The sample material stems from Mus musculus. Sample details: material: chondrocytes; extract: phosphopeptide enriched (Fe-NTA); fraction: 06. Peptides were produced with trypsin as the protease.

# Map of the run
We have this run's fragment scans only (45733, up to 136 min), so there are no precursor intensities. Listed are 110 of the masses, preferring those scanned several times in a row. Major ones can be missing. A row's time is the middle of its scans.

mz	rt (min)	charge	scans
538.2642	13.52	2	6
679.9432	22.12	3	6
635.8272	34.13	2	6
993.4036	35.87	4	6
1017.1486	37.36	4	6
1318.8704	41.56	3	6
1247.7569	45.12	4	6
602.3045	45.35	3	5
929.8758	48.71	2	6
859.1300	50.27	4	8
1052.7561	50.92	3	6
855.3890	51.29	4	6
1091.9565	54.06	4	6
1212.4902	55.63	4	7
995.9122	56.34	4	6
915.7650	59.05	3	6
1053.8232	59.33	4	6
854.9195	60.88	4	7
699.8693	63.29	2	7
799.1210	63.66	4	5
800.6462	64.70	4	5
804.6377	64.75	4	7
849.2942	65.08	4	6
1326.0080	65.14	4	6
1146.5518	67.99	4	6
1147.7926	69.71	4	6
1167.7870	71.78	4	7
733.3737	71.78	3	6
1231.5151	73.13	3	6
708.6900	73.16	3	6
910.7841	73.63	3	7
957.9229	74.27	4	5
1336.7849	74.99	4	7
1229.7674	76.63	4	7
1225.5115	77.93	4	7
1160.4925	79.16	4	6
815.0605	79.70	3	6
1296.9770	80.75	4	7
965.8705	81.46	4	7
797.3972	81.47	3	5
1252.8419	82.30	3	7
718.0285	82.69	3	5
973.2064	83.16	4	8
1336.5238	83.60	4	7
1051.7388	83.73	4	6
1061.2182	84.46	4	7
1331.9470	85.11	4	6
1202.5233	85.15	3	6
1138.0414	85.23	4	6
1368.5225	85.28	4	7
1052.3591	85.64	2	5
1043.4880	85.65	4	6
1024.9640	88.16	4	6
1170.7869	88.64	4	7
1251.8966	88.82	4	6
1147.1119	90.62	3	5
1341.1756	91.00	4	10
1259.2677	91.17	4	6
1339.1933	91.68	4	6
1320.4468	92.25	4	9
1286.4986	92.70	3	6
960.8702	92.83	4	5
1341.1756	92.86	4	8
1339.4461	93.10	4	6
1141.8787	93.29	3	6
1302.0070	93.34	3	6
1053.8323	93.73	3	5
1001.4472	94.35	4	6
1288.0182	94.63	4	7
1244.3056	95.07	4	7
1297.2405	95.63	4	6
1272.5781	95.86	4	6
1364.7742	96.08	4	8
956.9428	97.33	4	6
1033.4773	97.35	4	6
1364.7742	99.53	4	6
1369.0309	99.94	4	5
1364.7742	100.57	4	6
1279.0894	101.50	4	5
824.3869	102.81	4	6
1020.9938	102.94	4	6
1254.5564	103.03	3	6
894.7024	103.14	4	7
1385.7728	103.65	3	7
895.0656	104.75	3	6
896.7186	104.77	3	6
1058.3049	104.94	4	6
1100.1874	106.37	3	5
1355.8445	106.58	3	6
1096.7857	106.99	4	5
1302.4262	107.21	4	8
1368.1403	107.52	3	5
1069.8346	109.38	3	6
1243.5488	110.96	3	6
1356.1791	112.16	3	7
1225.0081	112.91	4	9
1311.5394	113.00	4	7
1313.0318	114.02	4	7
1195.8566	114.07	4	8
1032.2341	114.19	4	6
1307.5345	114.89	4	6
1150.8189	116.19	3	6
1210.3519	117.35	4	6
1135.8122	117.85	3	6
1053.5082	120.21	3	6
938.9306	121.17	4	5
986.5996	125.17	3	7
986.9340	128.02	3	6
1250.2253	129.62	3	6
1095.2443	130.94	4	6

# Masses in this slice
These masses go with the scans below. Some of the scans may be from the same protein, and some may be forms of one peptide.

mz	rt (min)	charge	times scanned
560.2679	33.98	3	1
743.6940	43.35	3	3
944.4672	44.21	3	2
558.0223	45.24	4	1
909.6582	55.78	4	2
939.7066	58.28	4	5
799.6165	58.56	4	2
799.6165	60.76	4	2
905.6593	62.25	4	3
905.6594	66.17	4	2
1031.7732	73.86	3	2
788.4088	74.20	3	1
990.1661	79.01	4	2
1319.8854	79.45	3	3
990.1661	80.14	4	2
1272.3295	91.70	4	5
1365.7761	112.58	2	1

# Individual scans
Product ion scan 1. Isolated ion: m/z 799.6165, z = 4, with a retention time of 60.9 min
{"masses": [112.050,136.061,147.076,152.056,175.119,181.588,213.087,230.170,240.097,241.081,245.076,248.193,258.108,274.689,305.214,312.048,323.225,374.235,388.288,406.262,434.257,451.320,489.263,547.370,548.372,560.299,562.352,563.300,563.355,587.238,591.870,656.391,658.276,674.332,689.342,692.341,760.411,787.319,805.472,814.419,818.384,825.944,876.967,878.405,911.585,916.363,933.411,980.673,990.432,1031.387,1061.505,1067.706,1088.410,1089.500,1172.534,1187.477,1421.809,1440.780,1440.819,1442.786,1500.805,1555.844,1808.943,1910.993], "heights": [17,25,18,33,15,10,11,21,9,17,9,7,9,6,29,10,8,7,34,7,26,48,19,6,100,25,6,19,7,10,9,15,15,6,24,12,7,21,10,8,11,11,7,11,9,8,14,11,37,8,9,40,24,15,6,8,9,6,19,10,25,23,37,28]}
Annotated peaks: y1 +K(tmtpro) (451.320) | y2 +P (548.372) | y2^2+ (274.689) | y3 +K(tmtpro) (980.673) | y4 +S (1067.706) | y5^2+ +D (591.870) | y6^2+ +E (656.391) | y7 +E (1440.819) | y8 +D (1555.844) | b2 +(tmtpro)-S(ph)D (587.238) | b3 +A (658.276) | b4 +E (787.319) | b5 +E (916.363) | b6 +D (1031.387) | b7 +G (1088.410) | b8 +V (1187.477) | y10-H3PO4^2+ (876.967) | y12-H3PO4 (1910.993) | b2-H3PO4 (489.263) | b3-H3PO4 (560.299) | b4-H3PO4 (689.342) | b5-H3PO4 (818.384) | b6-H3PO4 (933.411) | b7-H3PO4 (990.432) | b8-H3PO4 (1089.500) | int(ED) (245.076) | cleaved tag (305.214)
Candidates, best first:
* (tmtpro)-S(ph)DAEEDGVTGS(ph)QDEEDSK(tmtpro)PK(tmtpro) [0.95]
From: Calnexin (Canx, P35564)

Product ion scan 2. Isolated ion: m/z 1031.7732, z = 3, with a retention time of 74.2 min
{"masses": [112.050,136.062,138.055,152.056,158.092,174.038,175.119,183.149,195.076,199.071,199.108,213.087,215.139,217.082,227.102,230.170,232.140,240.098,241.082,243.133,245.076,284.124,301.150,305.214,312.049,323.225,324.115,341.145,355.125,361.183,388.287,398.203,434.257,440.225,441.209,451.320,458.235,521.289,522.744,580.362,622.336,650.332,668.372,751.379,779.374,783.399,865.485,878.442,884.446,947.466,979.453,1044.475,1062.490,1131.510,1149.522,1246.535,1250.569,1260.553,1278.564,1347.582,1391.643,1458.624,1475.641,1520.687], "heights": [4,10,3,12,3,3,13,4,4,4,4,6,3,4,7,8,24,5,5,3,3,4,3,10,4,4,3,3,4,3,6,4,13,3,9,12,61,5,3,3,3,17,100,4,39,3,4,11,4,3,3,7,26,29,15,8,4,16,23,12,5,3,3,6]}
Annotated peaks: y1 +R (175.119) | y2 +G (232.140) | y3 +E (361.183) | y4 +P (458.235) | y6 +PL (668.372) | y7 +D (783.399) | y8 +T (884.446) | y9 +C(cam) (1044.475) | y9^2+ (522.744) | y10 +S (1131.510) | y11 +D (1246.535) | y12 +T (1347.582) | y13 +Q (1475.641) | b1 +(tmtpro)-E (434.257) | b2 +S (521.289) | b3 +E (650.332) | b4 +E (779.374) | b5 +V (878.442) | y1-NH3 (158.092) | y4-H2O (440.225) | y4-NH3 (441.209) | y13-NH3 (1458.624) | b6-H3PO4 (947.466) | b7-H3PO4 (1062.490) | b8-H3PO4 (1149.522) | b9-H3PO4 (1278.564) | b10-H3PO4 (1391.643) | b11-H3PO4 (1520.687) | a3 (622.336) | a4 (751.379) | int(SE-H2O) (199.071) | int(PE-CO) (199.108) | int(DP) (213.087) | int(EL-CO) (215.139) | int(SE) (217.082) | int(PE) (227.102) | int(EL) (243.133) | int(PEG) (284.124) | cleaved tag (305.214)
Candidates, best first:
* (tmtpro)-ESEEVS(ph)DSELEQTDSC(cam)TDPLPEGR [0.70]
* (tmtpro)-ESEEVSDS(ph)ELEQTDSC(cam)TDPLPEGR [0.30]
Positional isomers that this scan does not fully resolve.
From: Poly(A)-specific ribonuclease PARN (Parn, Q8VDG3)

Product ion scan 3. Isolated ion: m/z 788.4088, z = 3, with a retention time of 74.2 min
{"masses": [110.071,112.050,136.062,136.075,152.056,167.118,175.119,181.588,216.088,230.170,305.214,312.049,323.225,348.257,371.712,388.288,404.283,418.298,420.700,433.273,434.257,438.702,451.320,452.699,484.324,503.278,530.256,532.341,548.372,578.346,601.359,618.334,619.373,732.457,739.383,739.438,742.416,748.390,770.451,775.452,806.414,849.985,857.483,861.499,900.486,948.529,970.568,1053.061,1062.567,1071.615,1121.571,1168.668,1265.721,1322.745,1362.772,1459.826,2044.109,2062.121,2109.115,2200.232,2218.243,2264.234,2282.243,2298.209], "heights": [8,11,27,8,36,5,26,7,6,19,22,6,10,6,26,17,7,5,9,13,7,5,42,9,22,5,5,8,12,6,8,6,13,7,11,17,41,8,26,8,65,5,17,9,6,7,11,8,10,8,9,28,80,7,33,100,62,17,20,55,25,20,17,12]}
Annotated peaks: y1 +R (175.119) | y8 (770.451) | y9 +S (857.483) | y10 +L (970.568) | y11 +T (1071.615) | y12 +P (1168.668) | y13 +P (1265.721) | y14 +P (1362.772) | y15 +P (1459.826) | b4^2+ (452.699) | y17-H3PO4^2+ (849.985) | b2-CH4SO (503.278) | b4-H3PO4 (806.414) | cleaved tag (305.214)
Candidates, best first:
* (tmtpro)-M(ox)DRT(ph)PPPPTLSPAAVTVGR [0.99]
From: Polyhomeotic-like protein 3 (Phc3, Q8CHP6)

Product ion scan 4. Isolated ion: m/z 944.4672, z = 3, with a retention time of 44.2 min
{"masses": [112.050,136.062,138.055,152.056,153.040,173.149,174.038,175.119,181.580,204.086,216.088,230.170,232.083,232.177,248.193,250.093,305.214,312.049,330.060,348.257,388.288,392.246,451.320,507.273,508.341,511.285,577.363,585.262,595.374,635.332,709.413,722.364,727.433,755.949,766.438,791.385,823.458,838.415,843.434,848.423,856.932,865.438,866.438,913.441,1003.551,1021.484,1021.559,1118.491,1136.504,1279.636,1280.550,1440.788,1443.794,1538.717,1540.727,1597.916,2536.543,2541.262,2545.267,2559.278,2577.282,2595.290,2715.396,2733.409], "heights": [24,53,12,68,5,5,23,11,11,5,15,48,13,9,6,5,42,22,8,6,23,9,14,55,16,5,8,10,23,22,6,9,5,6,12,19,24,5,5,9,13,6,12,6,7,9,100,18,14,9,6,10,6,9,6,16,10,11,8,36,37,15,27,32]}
Annotated peaks: y1 +K(tmtpro) (451.320) | y2 +G (508.341) | y3 +S (595.374) | y4 +N (709.413) | y5 +G (766.438) | y6 +G (823.458) | y8 +PT (1021.559) | y8^2+ (511.285) | y9^2+ +K(tmtpro) (727.433) | y10^2+ +G (755.949) | y11 +S (1597.916) | b1 +(tmtpro)-S (392.246) | b2 +D (507.273) | b3 +Q (635.332) | b4 +S (722.364) | y3-H2O (577.363) | y8-H2O (1003.551) | b5-H3PO4 (791.385) | b7-H3PO4 (1021.484) | b8-H3PO4 (1136.504) | b10-H3PO4 (1280.550) | b11-H3PO4^2+ (856.932) | cleaved tag (305.214)
Candidates, best first:
* (tmtpro)-SDQSS(ph)TEDSGK(tmtpro)PTGGNSGK(tmtpro) [0.85]
* (tmtpro)-SDQSST(ph)EDSGK(tmtpro)PTGGNSGK(tmtpro) [0.15]
Positional isomers that this scan does not fully resolve.
From: Trans-Golgi network integral membrane protein 1 (Tgoln1, Q62313) (or a close relative)

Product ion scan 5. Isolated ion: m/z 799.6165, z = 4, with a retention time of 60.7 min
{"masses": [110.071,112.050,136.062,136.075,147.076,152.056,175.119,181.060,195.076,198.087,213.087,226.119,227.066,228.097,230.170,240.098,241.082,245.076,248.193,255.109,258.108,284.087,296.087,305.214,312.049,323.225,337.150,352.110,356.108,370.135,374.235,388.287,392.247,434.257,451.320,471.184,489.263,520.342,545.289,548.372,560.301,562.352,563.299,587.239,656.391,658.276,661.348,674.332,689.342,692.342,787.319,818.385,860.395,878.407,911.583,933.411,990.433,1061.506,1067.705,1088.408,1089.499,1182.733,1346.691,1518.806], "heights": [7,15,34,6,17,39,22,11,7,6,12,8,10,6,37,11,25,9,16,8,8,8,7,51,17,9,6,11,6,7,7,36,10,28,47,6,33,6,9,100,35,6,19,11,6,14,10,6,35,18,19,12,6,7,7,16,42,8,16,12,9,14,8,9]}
The same precursor as scan 1 and at about the same time. Shared peaks include scan 1's b2, b3, b4, b7, y1, y2, y4 and y6^2+.
Annotated peaks: y1 +K(tmtpro) (451.320) | y2 +P (548.372) | y4 +SK(tmtpro) (1067.705) | y5 +D (1182.733) | y6^2+ +E (656.391) | b2 +(tmtpro)-S(ph)D (587.239) | b3 +A (658.276) | b4 +E (787.319) | b7 +EDG (1088.408) | b2-H3PO4 (489.263) | b3-H3PO4 (560.301) | b4-H3PO4 (689.342) | b5-H3PO4 (818.385) | b6-H3PO4 (933.411) | b7-H3PO4 (990.433) | b8-H3PO4 (1089.499) | cleaved tag (305.214)
Candidates, best first:
* (tmtpro)-S(ph)DAEEDGVTGS(ph)QDEEDSK(tmtpro)PK(tmtpro) [0.60]
* (tmtpro)-S(ph)DAEEDGVT(ph)GSQDEEDSK(tmtpro)PK(tmtpro) [0.40]
Positional isomers that this scan does not fully resolve.
From: Calnexin (Canx, P35564)

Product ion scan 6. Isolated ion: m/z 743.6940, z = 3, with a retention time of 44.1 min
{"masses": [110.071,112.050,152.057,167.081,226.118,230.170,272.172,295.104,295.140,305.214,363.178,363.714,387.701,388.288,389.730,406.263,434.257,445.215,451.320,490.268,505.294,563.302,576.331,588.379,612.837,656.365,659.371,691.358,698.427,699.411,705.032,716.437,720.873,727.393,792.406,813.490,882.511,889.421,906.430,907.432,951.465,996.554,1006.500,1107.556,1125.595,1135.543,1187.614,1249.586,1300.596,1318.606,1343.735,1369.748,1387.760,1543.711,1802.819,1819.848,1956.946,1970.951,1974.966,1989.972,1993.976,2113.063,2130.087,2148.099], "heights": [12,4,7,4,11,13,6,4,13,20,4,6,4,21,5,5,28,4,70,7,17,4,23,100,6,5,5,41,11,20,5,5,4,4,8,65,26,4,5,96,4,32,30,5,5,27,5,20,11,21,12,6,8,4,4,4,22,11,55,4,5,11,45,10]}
Annotated peaks: y1 +K(tmtpro) (451.320) | y2 +H (588.379) | y3 +Q (716.437) | y4 +P (813.490) | b1 +(tmtpro)-E (434.257) | b2 +A (505.294) | b3 +A (576.331) | b4 +D (691.358) | b5 +T (792.406) | b6 +D (907.432) | b7 +V (1006.500) | b8 +E (1135.543) | b9 +N (1249.586) | y3-H2O (698.427) | y3-NH3 (699.411) | y5-H3PO4 (882.511) | y6-H3PO4 (996.554) | y7-H3PO4 (1125.595) | y7-H3PO4^2+ (563.302) | y8-H3PO4^2+ (612.837) | y10-H3PO4^2+ (720.873) | b6-H2O (889.421) | b10-H3PO4 (1318.606) | b12-H3PO4 (1543.711) | a1 (406.263) | int(PQ) (226.118) | int(PQH) (363.178) | H immonium (110.071) | cleaved tag (305.214)
Candidates, best first:
* (tmtpro)-EAADTDVENS(ph)PQHK(tmtpro) [0.99]
From: PIN2/TERF1-interacting telomerase inhibitor 1 (Pinx1, Q9CZX5)

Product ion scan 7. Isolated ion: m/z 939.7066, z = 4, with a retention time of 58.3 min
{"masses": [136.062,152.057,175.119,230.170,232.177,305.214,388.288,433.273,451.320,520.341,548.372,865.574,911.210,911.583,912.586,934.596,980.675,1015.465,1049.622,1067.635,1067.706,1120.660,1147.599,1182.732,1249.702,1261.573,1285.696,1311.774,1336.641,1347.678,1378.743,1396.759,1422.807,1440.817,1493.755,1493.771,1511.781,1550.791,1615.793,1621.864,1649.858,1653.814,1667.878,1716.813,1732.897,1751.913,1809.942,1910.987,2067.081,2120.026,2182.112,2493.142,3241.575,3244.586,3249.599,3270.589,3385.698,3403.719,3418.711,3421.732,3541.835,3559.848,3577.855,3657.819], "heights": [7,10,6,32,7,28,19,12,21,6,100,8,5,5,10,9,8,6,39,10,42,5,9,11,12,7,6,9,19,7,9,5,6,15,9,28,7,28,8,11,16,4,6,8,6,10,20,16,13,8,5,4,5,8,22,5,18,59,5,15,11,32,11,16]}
Against scan 1, this peptide measures about 560.36 Da heavier. Shared peaks include scan 1's y1, y2, y3, y4 and y7. Moved by the same mass: scan 1's b2 to 1147.599 (b4 here), b4 to 1347.678 (b6 here).
Annotated peaks: y1 +K(tmtpro) (451.320) | y2 +P (548.372) | y3 +K(tmtpro) (980.675) | y4 +S (1067.706) | y5 +D (1182.732) | y6 +E (1311.774) | y7 +E (1440.817) | b1 +(tmtpro)-Q (433.273) | b2 +K(tmtpro) (865.574) | b4 +S(ph)D (1147.599) | b6 +AE (1347.678) | y7-H2O (1422.807) | y11-H3PO4 (1809.942) | y12-H3PO4 (1910.987) | y14-H3PO4 (2067.081) | y15-H3PO4 (2182.112) | b3-H3PO4 (934.596) | b4-H3PO4 (1049.622) | b5-H3PO4 (1120.660) | b6-H3PO4 (1249.702) | b7-H3PO4 (1378.743) | b8-H3PO4 (1493.771) | b9-H3PO4 (1550.791) | b10-H3PO4 (1649.858) | int(SK(tmtpro)) (520.341) | cleaved tag (305.214)
Candidates, best first:
* (tmtpro)-QK(tmtpro)S(ph)DAEEDGVTGS(ph)QDEEDSK(tmtpro)PK(tmtpro) [0.90]
* (tmtpro)-QK(tmtpro)S(ph)DAEEDGVT(ph)GSQDEEDSK(tmtpro)PK(tmtpro) [0.05]
Positional isomers that this scan does not fully resolve.
From: Calnexin (Canx, P35564)

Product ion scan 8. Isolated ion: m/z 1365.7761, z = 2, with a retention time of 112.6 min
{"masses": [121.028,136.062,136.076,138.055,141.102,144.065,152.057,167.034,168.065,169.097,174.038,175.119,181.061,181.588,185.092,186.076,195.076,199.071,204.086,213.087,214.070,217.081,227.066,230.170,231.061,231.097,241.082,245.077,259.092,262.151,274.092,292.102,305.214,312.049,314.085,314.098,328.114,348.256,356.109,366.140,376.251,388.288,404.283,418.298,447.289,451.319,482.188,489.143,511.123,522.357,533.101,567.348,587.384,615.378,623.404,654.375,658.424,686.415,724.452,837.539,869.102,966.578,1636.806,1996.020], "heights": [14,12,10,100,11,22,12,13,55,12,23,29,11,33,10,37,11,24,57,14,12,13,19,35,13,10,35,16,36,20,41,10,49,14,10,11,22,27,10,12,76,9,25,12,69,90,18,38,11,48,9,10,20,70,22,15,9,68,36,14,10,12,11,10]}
Annotated peaks: no ion series assigned
Candidates, best first: no reliable match

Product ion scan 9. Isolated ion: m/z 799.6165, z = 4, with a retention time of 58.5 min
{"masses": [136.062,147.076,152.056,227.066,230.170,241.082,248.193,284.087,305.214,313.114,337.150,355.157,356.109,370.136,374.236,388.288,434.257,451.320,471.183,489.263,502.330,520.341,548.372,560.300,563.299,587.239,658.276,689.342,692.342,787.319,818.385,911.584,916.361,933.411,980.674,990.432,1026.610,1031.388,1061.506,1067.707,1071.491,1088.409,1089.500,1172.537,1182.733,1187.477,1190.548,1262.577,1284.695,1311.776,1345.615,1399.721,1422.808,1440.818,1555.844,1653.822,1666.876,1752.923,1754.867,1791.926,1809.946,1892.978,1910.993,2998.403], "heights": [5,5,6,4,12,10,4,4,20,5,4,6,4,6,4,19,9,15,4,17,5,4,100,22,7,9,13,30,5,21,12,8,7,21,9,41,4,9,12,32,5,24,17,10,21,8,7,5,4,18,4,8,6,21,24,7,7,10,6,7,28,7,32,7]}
The same precursor as scan 1, but 2 min earlier. Shared peaks include scan 1's b7, b8, y1, y2, y3, y4, y7 and y8.
Annotated peaks: y1 +K(tmtpro) (451.320) | y2 +P (548.372) | y3 +K(tmtpro) (980.674) | y4 +S (1067.707) | y5 +D (1182.733) | y6 +E (1311.776) | y7 +E (1440.818) | y8 +D (1555.844) | b2 +(tmtpro)-S(ph)D (587.239) | b3 +A (658.276) | b4 +E (787.319) | b5 +E (916.361) | b6 +D (1031.388) | b7 +G (1088.409) | b8 +V (1187.477) | y7-H2O (1422.808) | y9-NH3 (1666.876) | y10-H3PO4 (1752.923) | y11-H3PO4 (1809.946) | y12-H3PO4 (1910.993) | b2-H3PO4 (489.263) | b3-H3PO4 (560.300) | b4-H3PO4 (689.342) | b5-H3PO4 (818.385) | b6-H3PO4 (933.411) | b7-H3PO4 (990.432) | b8-H3PO4 (1089.500) | b9-H3PO4 (1190.548) | int(SK(tmtpro)-H2O) (502.330) | int(SK(tmtpro)) (520.341) | cleaved tag (305.214)
Candidates, best first:
* (tmtpro)-S(ph)DAEEDGVTGS(ph)QDEEDSK(tmtpro)PK(tmtpro) [0.99]
From: Calnexin (Canx, P35564)

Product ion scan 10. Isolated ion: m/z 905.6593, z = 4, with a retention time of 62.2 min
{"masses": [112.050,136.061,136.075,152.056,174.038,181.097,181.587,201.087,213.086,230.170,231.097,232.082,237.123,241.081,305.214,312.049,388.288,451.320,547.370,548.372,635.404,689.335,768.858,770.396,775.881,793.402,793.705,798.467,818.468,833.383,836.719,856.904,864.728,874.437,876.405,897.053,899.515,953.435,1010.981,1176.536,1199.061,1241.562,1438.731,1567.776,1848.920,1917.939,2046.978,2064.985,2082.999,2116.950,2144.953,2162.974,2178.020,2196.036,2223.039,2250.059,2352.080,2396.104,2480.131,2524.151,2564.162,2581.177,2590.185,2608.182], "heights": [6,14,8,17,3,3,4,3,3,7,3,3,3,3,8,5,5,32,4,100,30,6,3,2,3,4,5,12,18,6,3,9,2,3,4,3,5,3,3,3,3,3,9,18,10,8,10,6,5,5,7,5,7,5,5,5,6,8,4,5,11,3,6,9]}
Annotated peaks: y1 +K(tmtpro) (451.320) | y2 +P (548.372) | y3 +S (635.404) | y4 +Y (798.467) | y5 +T (899.515) | b4 (818.468) | b9^2+ (768.858) | b10^2+ +E (833.383) | b9-H3PO4 (1438.731) | b10-H3PO4 (1567.776) | b15-H3PO4 (2162.974) | int(AE) (201.087) | int(ET-H2O) (213.086) | int(ET) (231.097) | Y immonium (136.075) | cleaved tag (305.214)
Candidates, best first:
* (tmtpro)-IERDS(ph)REHEEPTTS(ph)EMAEETYSPK(tmtpro) [0.45]
* (tmtpro)-IERDS(ph)REHEEPT(ph)TSEMAEETYSPK(tmtpro) [0.25]
* (tmtpro)-IERDS(ph)REHEEPTT(ph)SEMAEETYSPK(tmtpro) [0.20]
Positional isomers that this scan does not fully resolve.
From: Insulin-like growth factor-binding protein 5 (Igfbp5, Q07079)

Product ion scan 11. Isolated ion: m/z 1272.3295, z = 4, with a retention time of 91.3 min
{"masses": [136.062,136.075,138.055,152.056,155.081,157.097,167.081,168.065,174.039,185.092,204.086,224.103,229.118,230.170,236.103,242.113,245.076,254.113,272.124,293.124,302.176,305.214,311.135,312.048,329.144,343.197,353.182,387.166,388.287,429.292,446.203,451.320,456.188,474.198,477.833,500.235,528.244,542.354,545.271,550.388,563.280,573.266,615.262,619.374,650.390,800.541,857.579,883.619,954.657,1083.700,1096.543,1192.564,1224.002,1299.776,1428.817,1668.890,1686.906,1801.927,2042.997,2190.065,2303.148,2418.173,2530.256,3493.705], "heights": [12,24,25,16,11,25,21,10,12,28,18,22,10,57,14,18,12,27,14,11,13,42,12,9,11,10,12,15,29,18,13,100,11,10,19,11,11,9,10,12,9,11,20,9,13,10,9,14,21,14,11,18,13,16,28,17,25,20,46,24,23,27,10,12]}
Annotated peaks: no ion series assigned
Candidates, best first: unknown

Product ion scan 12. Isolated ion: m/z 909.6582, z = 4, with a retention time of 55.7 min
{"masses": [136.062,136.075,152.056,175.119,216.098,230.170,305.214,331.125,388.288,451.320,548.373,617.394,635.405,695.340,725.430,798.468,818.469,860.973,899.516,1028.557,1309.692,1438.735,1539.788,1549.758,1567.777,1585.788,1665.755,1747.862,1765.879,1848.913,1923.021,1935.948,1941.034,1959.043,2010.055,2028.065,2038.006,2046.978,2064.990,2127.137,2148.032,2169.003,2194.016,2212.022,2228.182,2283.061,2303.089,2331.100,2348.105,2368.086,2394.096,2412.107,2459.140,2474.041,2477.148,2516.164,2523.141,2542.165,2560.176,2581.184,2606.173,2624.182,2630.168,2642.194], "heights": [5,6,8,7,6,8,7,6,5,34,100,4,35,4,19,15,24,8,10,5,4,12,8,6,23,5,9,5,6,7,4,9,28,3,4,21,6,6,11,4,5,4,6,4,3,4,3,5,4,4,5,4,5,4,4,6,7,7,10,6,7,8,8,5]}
Annotated peaks: y1 +K(tmtpro) (451.320) | y2 +P (548.373) | y3 +S (635.405) | y4 +Y (798.468) | y5 +T (899.516) | y6 +E (1028.557) | b4 (818.469) | b10 (1665.755) | y3-H2O (617.394) | b8-H3PO4 (1309.692) | b8-H2O^2+ (695.340) | b9-H3PO4 (1438.735) | b10-H3PO4 (1567.777) | b12-H3PO4 (1765.879) | Y immonium (136.075) | cleaved tag (305.214)
Candidates, best first:
* (tmtpro)-IERDS(ph)REHEEPTTS(ph)EM(ox)AEETYSPK(tmtpro) [0.50]
* (tmtpro)-IERDS(ph)REHEEPTT(ph)SEM(ox)AEETYSPK(tmtpro) [0.25]
* (tmtpro)-IERDS(ph)REHEEPT(ph)TSEM(ox)AEETYSPK(tmtpro) [0.10]
Positional isomers that this scan does not fully resolve.
From: Insulin-like growth factor-binding protein 5 (Igfbp5, Q07079)

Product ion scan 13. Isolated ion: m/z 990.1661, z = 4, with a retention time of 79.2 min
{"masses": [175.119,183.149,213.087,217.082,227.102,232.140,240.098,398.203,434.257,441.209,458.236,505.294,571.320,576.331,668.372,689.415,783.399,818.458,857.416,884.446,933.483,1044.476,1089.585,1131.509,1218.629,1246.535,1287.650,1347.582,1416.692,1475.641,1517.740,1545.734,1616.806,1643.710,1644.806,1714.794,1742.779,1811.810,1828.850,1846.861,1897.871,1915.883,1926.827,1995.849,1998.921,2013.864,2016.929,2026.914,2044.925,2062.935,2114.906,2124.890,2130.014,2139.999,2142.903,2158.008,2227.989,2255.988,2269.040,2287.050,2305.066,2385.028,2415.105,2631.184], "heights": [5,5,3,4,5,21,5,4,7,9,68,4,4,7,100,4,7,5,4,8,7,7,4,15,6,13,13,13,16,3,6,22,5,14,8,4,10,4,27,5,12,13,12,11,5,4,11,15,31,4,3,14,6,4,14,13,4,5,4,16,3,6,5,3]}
Annotated peaks: y1 +R (175.119) | y2 +G (232.140) | y4 +PE (458.236) | y5 +L (571.320) | y6 +P (668.372) | y7 +D (783.399) | y8 +T (884.446) | y9 +C(cam) (1044.476) | y10 +S (1131.509) | y11 +D (1246.535) | y12 +T (1347.582) | y13 +Q (1475.641) | b1 +(tmtpro)-E (434.257) | b2 +A (505.294) | b3 +A (576.331) | b4 +L (689.415) | b5 +E (818.458) | b6 +D (933.483) | b7 +R (1089.585) | b8 +E (1218.629) | b11 +S(ph)EE (1643.710) | b12 +V (1742.779) | y4-NH3 (441.209) | b9-H3PO4 (1287.650) | b10-H3PO4 (1416.692) | b11-H3PO4 (1545.734) | b12-H3PO4 (1644.806) | b13-H3PO4 (1811.810) | b14-H3PO4 (1926.827) | b15-H3PO4 (2013.864) | b16-H3PO4 (2142.903) | b17-H3PO4 (2255.988) | b18-H3PO4 (2385.028) | a12 (1714.794) | int(DP) (213.087) | int(SE) (217.082) | int(PE) (227.102)
Candidates, best first:
* (tmtpro)-EAALEDRES(ph)EEVS(ph)DSELEQTDSC(cam)TDPLPEGR [0.55]
* (tmtpro)-EAALEDRES(ph)EEVSDS(ph)ELEQTDSC(cam)TDPLPEGR [0.45]
Positional isomers that this scan does not fully resolve.
From: Poly(A)-specific ribonuclease PARN (Parn, Q8VDG3)

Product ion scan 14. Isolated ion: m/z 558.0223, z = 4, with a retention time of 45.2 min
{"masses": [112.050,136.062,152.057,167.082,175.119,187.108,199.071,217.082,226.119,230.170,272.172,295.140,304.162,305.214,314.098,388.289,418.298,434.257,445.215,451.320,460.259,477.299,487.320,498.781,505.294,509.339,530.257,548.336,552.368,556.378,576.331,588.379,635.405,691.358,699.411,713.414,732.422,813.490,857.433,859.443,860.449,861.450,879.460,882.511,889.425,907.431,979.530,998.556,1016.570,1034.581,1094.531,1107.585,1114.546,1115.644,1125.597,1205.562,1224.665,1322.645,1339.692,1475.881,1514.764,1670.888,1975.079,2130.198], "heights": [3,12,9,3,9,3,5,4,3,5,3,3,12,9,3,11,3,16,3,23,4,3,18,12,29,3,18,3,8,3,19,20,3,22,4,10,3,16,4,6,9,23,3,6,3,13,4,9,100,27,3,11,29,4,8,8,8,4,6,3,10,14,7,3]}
The same neutral mass as scan 6, at another charge. Shared peaks include that scan's b1, b2, b3, b4, b6, y1, y2 and y4.
Annotated peaks: y1 +K(tmtpro) (451.320) | y2 +H (588.379) | y4 +PQ (813.490) | y6 +NS(ph) (1094.531) | y8 +VE (1322.645) | b1 +(tmtpro)-E (434.257) | b2 +A (505.294) | b3 +A (576.331) | b4 +D (691.358) | b6 +TD (907.431) | y3-NH3 (699.411) | y5-H3PO4 (882.511) | y6-H3PO4^2+ (498.781) | y7-H3PO4 (1125.597) | y7-H2O (1205.562) | y8-H3PO4 (1224.665) | y9-H3PO4 (1339.692) | b6-H2O (889.425) | a2 (477.299) | a3 (548.336) | cleaved tag (305.214)
Candidates, best first:
* (tmtpro)-EAADTDVENS(ph)PQHK(tmtpro) [0.99]
From: PIN2/TERF1-interacting telomerase inhibitor 1 (Pinx1, Q9CZX5)

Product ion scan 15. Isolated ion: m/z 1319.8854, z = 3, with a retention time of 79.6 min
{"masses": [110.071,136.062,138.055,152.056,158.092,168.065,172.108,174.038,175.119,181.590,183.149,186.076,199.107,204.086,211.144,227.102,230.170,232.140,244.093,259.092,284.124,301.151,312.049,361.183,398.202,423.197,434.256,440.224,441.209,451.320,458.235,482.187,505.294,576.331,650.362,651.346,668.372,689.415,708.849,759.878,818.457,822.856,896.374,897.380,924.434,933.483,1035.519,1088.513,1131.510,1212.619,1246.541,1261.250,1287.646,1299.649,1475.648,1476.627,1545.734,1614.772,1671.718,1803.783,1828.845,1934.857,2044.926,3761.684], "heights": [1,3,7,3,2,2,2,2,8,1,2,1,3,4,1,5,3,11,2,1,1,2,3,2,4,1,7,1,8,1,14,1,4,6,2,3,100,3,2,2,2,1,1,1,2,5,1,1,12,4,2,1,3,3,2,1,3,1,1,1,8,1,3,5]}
Annotated peaks: y1 +R (175.119) | y2 +G (232.140) | y3 +E (361.183) | y4 +P (458.235) | y6 +PL (668.372) | y10 (1131.510) | y11 +D (1246.541) | y13 +QT (1475.648) | b1 +(tmtpro)-E (434.256) | b2 +A (505.294) | b3 +A (576.331) | b4 +L (689.415) | b5 +E (818.457) | b6 +D (933.483) | y1-NH3 (158.092) | y4-H2O (440.224) | y4-NH3 (441.209) | y6-H2O (650.362) | y6-NH3 (651.346) | b9-H3PO4 (1287.646) | b10-H3PO4^2+ (708.849) | b11-H3PO4 (1545.734) | int(PL-CO) (183.149) | int(PE-CO) (199.107) | int(PL) (211.144) | int(PE) (227.102) | int(EE) (259.092) | int(PEG) (284.124)
Candidates, best first:
* (tmtpro)-EAALEDRES(ph)EEVSDS(ph)ELEQTDSC(cam)TDPLPEGR [0.40]
* (tmtpro)-EAALEDRES(ph)EEVS(ph)DSELEQTDSC(cam)TDPLPEGR [0.40]
* (tmtpro)-EAALEDRES(ph)EEVSDSELEQT(ph)DSC(cam)TDPLPEGR [0.15]
Positional isomers that this scan does not fully resolve.
From: Poly(A)-specific ribonuclease PARN (Parn, Q8VDG3)

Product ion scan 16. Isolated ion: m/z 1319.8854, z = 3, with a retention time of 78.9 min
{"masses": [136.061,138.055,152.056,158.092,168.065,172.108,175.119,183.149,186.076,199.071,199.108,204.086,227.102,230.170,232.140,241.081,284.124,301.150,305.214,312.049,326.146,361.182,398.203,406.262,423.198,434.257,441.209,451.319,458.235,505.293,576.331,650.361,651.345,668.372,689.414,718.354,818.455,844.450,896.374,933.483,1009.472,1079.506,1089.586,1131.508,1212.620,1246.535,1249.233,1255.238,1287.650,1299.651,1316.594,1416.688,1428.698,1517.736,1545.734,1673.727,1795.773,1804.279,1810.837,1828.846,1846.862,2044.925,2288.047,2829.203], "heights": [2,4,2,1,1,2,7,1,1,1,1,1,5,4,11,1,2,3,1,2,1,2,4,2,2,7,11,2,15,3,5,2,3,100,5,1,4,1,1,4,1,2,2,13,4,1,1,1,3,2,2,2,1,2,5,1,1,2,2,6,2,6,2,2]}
Annotated peaks: y1 +R (175.119) | y2 +G (232.140) | y3 +E (361.182) | y4 +P (458.235) | y6 +PL (668.372) | y10 (1131.508) | y11 +D (1246.535) | b1 +(tmtpro)-E (434.257) | b2 +A (505.293) | b3 +A (576.331) | b4 +L (689.414) | b5 +E (818.455) | b6 +D (933.483) | b7 +R (1089.586) | y1-NH3 (158.092) | y4-NH3 (441.209) | y6-H2O (650.361) | y6-NH3 (651.345) | b9-H3PO4 (1287.650) | b10-H3PO4 (1416.688) | b11-H3PO4 (1545.734) | b14-H3PO4 (1846.862) | a1 (406.262) | int(PE-CO) (199.108) | int(PE) (227.102) | int(PEG) (284.124) | cleaved tag (305.214)
Candidates, best first:
* (tmtpro)-EAALEDRES(ph)EEVSDS(ph)ELEQTDSC(cam)TDPLPEGR [0.40]
* (tmtpro)-EAALEDRES(ph)EEVSDSELEQT(ph)DSC(cam)TDPLPEGR [0.30]
* (tmtpro)-EAALEDRESEEVS(ph)DS(ph)ELEQTDSC(cam)TDPLPEGR [0.10]
* (tmtpro)-EAALEDRESEEVS(ph)DSELEQT(ph)DSC(cam)TDPLPEGR [0.10]
Positional isomers that this scan does not fully resolve.
From: Poly(A)-specific ribonuclease PARN (Parn, Q8VDG3)

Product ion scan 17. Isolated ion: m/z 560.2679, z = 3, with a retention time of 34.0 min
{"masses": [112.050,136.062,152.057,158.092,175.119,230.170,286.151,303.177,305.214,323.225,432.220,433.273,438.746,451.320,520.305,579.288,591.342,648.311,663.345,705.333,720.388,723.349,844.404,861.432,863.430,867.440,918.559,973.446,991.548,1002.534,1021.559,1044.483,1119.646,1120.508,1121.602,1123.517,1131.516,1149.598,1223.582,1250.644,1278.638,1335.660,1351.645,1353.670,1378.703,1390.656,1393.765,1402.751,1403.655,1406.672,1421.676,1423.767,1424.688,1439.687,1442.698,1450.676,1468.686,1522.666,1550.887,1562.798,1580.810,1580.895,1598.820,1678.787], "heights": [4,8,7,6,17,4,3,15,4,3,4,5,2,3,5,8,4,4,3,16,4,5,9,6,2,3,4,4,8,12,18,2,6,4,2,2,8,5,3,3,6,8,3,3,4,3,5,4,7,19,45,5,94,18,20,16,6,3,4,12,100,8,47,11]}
Annotated peaks: y1 +R (175.119) | y3 +GA (303.177) | y4 +E (432.220) | y5 +F (579.288) | b1 +(tmtpro)-Q (433.273) | b2 +S (520.305) | b3 +A (591.342) | b4 +E (720.388) | b5^2+ +R (438.746) | y1-NH3 (158.092) | y3-NH3 (286.151) | y6-H3PO4 (648.311) | y7-H3PO4 (705.333) | y8-H3PO4 (861.432) | b7-H3PO4 (1002.534) | b8-H3PO4 (1149.598) | b9-H3PO4 (1278.638) | b10-H3PO4 (1335.660) | precursor (1678.787) | cleaved tag (305.214)
Candidates, best first:
* (tmtpro)-QSAERGS(ph)FEGAR [0.99]
From: C-type mannose receptor 2 (Mrc2, Q64449)

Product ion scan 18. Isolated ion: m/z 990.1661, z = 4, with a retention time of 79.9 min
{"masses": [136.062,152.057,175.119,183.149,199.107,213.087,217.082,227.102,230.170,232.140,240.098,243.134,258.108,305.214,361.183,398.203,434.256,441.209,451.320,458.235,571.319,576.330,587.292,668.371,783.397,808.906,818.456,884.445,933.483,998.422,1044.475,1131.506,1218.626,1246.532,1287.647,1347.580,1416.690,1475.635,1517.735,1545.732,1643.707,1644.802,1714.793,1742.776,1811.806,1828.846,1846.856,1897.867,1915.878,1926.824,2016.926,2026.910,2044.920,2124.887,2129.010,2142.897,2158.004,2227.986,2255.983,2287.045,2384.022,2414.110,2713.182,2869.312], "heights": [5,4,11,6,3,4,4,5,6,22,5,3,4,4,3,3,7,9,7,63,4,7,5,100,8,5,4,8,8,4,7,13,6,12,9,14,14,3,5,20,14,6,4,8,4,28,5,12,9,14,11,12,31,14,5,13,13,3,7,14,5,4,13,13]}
Annotated peaks: y1 +R (175.119) | y2 +G (232.140) | y3 +E (361.183) | y4 +P (458.235) | y5 +L (571.319) | y6 +P (668.371) | y7 +D (783.397) | y8 +T (884.445) | y9 +C(cam) (1044.475) | y10 +S (1131.506) | y11 +D (1246.532) | y12 +T (1347.580) | y13 +Q (1475.635) | b1 +(tmtpro)-E (434.256) | b3 +AA (576.330) | b5 +LE (818.456) | b6 +D (933.483) | b8 +RE (1218.626) | b11 +S(ph)EE (1643.707) | b12 +V (1742.776) | y4-NH3 (441.209) | b9-H3PO4 (1287.647) | b10-H3PO4 (1416.690) | b11-H3PO4 (1545.732) | b12-H3PO4 (1644.802) | b13-H3PO4 (1811.806) | b14-H3PO4 (1926.824) | b16-H3PO4 (2142.897) | b17-H3PO4 (2255.983) | int(PE-CO) (199.107) | int(DP) (213.087) | int(SE) (217.082) | int(PE) (227.102) | int(EQ-H2O) (240.098) | int(LE) (243.134) | int(EQ) (258.108) | cleaved tag (305.214)
Candidates, best first:
* (tmtpro)-EAALEDRES(ph)EEVS(ph)DSELEQTDSC(cam)TDPLPEGR [0.55]
* (tmtpro)-EAALEDRES(ph)EEVSDS(ph)ELEQTDSC(cam)TDPLPEGR [0.40]
Positional isomers that this scan does not fully resolve.
From: Poly(A)-specific ribonuclease PARN (Parn, Q8VDG3)

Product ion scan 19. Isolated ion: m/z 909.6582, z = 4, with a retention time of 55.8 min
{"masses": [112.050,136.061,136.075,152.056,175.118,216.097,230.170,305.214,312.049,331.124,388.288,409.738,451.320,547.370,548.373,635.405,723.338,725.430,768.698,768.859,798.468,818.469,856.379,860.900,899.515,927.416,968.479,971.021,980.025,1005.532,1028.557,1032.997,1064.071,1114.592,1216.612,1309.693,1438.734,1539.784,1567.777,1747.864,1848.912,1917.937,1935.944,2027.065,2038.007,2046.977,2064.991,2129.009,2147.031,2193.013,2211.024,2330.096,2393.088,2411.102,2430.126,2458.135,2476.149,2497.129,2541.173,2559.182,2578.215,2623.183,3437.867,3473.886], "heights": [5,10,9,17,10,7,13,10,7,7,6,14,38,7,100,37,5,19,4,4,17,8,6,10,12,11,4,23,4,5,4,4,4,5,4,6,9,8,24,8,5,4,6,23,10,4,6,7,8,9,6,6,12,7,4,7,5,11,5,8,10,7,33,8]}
Annotated peaks: y1 +K(tmtpro) (451.320) | y2 +P (548.373) | y3 +S (635.405) | y4 +Y (798.468) | y5 +T (899.515) | y6 +E (1028.557) | b4 (818.469) | b4^2+ (409.738) | b9^2+ (768.859) | b8-H3PO4 (1309.693) | b9-H3PO4 (1438.734) | b10-H3PO4 (1567.777) | Y immonium (136.075) | cleaved tag (305.214)
Candidates, best first:
* (tmtpro)-IERDS(ph)REHEEPTTS(ph)EM(ox)AEETYSPK(tmtpro) [0.45]
* (tmtpro)-IERDS(ph)REHEEPT(ph)TSEM(ox)AEETYSPK(tmtpro) [0.25]
* (tmtpro)-IERDS(ph)REHEEPTT(ph)SEM(ox)AEETYSPK(tmtpro) [0.20]
Positional isomers that this scan does not fully resolve.
From: Insulin-like growth factor-binding protein 5 (Igfbp5, Q07079)

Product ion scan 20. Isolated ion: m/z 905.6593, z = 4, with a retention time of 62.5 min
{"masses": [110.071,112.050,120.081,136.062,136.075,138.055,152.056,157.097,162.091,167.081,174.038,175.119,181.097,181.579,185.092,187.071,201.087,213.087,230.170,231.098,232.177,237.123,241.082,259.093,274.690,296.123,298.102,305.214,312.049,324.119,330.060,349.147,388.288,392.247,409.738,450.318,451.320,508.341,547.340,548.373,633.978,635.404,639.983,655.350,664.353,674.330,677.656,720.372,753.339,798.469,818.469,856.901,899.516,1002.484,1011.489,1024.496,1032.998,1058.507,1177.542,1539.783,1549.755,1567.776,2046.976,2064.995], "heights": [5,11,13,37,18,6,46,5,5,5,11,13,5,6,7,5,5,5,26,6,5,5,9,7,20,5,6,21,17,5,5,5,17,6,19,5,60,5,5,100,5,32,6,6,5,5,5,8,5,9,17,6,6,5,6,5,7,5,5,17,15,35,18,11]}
Annotated peaks: y1 +K(tmtpro) (451.320) | y2 +P (548.373) | y2^2+ (274.690) | y3 +S (635.404) | y4 +Y (798.469) | y5 +T (899.516) | b2 +(tmtpro)-IE (547.340) | b4 +RD (818.469) | b4^2+ (409.738) | b8-H3PO4^2+ (655.350) | b10-H3PO4 (1567.776) | int(SP-CO) (157.097) | int(SP-H2O) (167.081) | int(SP) (185.092) | int(AE) (201.087) | int(ET-H2O) (213.087) | int(ET) (231.098) | int(EE-H2O) (241.082) | int(EE) (259.093) | H immonium (110.071) | Y immonium (136.075) | cleaved tag (305.214)
Candidates, best first:
* (tmtpro)-IERDS(ph)REHEEPTTS(ph)EMAEETYSPK(tmtpro) [0.40]
* (tmtpro)-IERDS(ph)REHEEPT(ph)TSEMAEETYSPK(tmtpro) [0.20]
* (tmtpro)-IERDS(ph)REHEEPTT(ph)SEMAEETYSPK(tmtpro) [0.20]
Positional isomers that this scan does not fully resolve.
From: Insulin-like growth factor-binding protein 5 (Igfbp5, Q07079)

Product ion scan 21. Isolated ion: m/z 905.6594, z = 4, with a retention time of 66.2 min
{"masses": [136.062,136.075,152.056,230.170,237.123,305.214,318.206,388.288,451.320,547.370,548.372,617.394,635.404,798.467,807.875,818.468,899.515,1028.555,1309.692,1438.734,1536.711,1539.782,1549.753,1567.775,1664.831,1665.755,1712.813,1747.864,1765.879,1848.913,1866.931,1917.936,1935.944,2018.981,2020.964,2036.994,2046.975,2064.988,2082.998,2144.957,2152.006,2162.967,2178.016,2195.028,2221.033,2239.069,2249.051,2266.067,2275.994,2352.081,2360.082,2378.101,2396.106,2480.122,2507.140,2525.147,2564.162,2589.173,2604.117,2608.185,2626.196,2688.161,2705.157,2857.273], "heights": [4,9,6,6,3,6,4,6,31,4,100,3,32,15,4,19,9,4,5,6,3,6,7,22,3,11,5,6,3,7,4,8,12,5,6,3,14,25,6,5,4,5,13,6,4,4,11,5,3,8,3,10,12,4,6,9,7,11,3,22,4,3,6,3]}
Annotated peaks: y1 +K(tmtpro) (451.320) | y2 +P (548.372) | y3 +S (635.404) | y3^2+ (318.206) | y4 +Y (798.467) | y5 +T (899.515) | y6 +E (1028.555) | b4 (818.468) | b9 (1536.711) | b10 +E (1665.755) | y3-H2O (617.394) | b8-H3PO4 (1309.692) | b9-H3PO4 (1438.734) | b10-H3PO4 (1567.775) | b11-H3PO4 (1664.831) | b12-H3PO4 (1765.879) | b13-H3PO4 (1866.931) | b15-H3PO4 (2162.967) | Y immonium (136.075) | cleaved tag (305.214)
Candidates, best first:
* (tmtpro)-IERDS(ph)REHEEPTTS(ph)EMAEETYSPK(tmtpro) [0.75]
* (tmtpro)-IERDS(ph)REHEEPTT(ph)SEMAEETYSPK(tmtpro) [0.15]
* (tmtpro)-IERDS(ph)REHEEPT(ph)TSEMAEETYSPK(tmtpro) [0.05]
Positional isomers that this scan does not fully resolve.
From: Insulin-like growth factor-binding protein 5 (Igfbp5, Q07079)

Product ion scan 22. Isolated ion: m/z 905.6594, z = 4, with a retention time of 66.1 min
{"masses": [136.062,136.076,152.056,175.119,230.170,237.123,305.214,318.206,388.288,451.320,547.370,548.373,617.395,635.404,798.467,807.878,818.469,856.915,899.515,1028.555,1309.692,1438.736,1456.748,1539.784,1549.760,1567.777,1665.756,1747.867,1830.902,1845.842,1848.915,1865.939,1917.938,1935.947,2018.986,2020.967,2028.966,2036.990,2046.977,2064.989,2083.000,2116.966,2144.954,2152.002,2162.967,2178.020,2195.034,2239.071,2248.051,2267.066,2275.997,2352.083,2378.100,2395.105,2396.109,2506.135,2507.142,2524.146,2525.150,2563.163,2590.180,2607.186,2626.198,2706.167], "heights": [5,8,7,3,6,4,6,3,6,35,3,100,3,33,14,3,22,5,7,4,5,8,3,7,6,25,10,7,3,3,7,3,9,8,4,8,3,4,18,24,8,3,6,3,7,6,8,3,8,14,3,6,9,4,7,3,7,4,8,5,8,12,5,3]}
Annotated peaks: y1 +K(tmtpro) (451.320) | y2 +P (548.373) | y3 +S (635.404) | y3^2+ (318.206) | y4 +Y (798.467) | y5 +T (899.515) | y6 +E (1028.555) | b4 (818.469) | b10 (1665.756) | y3-H2O (617.395) | b8-H3PO4 (1309.692) | b9-H3PO4 (1438.736) | b10-H3PO4 (1567.777) | b12-H3PO4 (1845.842) | b15-H3PO4 (2162.967) | Y immonium (136.076) | cleaved tag (305.214)
Candidates, best first:
* (tmtpro)-IERDS(ph)REHEEPT(ph)TSEMAEETYSPK(tmtpro) [0.50]
* (tmtpro)-IERDS(ph)REHEEPTTS(ph)EMAEETYSPK(tmtpro) [0.35]
* (tmtpro)-IERDS(ph)REHEEPTT(ph)SEMAEETYSPK(tmtpro) [0.15]
Positional isomers that this scan does not fully resolve.
From: Insulin-like growth factor-binding protein 5 (Igfbp5, Q07079)

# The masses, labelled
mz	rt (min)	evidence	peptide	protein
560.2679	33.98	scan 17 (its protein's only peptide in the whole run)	(tmtpro)-QSAERGS(ph)FEGAR	Mrc2 (rests on one peptide)
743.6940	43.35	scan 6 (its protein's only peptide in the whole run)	(tmtpro)-EAADTDVENS(ph)PQHK(tmtpro)	Pinx1 (rests on one peptide)
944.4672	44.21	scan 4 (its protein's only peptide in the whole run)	(tmtpro)-SDQSS(ph)TEDSGK(tmtpro)PTGGNSGK(tmtpro) (site uncertain)	Tgoln1 (or a close relative) (rests on one peptide)
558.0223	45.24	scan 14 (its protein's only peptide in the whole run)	(tmtpro)-EAADTDVENS(ph)PQHK(tmtpro)	Pinx1 (rests on one peptide)
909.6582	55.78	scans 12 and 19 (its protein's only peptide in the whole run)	(tmtpro)-IERDS(ph)REHEEPTTS(ph)EM(ox)AEETYSPK(tmtpro) (site uncertain)	Igfbp5 (rests on one peptide)
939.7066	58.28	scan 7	(tmtpro)-QK(tmtpro)S(ph)DAEEDGVTGS(ph)QDEEDSK(tmtpro)PK(tmtpro) (site uncertain)	Canx
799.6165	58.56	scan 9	(tmtpro)-S(ph)DAEEDGVTGS(ph)QDEEDSK(tmtpro)PK(tmtpro)	Canx
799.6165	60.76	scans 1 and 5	(tmtpro)-S(ph)DAEEDGVTGS(ph)QDEEDSK(tmtpro)PK(tmtpro)	Canx
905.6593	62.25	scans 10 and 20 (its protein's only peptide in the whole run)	(tmtpro)-IERDS(ph)REHEEPTTS(ph)EMAEETYSPK(tmtpro) (site uncertain)	Igfbp5 (rests on one peptide)
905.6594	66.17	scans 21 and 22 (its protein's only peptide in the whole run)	(tmtpro)-IERDS(ph)REHEEPTTS(ph)EMAEETYSPK(tmtpro) (site uncertain)	Igfbp5 (rests on one peptide)
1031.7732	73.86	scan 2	(tmtpro)-ESEEVS(ph)DSELEQTDSC(cam)TDPLPEGR (site uncertain)	Parn
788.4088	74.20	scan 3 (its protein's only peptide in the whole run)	(tmtpro)-M(ox)DRT(ph)PPPPTLSPAAVTVGR	Phc3 (rests on one peptide)
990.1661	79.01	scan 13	(tmtpro)-EAALEDRES(ph)EEVS(ph)DSELEQTDSC(cam)TDPLPEGR (site uncertain)	Parn
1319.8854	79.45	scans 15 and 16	(tmtpro)-EAALEDRES(ph)EEVSDS(ph)ELEQTDSC(cam)TDPLPEGR (site uncertain)	Parn
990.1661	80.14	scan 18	(tmtpro)-EAALEDRES(ph)EEVS(ph)DSELEQTDSC(cam)TDPLPEGR (site uncertain)	Parn
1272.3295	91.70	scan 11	unknown	-
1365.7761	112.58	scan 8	unknown	-

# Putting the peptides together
- Scans 1, 5, 7 and 9: 2 peptides of Calnexin (Canx, P35564). These scans cover residues 551-572 of its 591 residues.
- Scans 2, 13, 15, 16 and 18: 2 peptides of Poly(A)-specific ribonuclease PARN (Parn, Q8VDG3). These scans cover residues 561-591 of its 624 residues.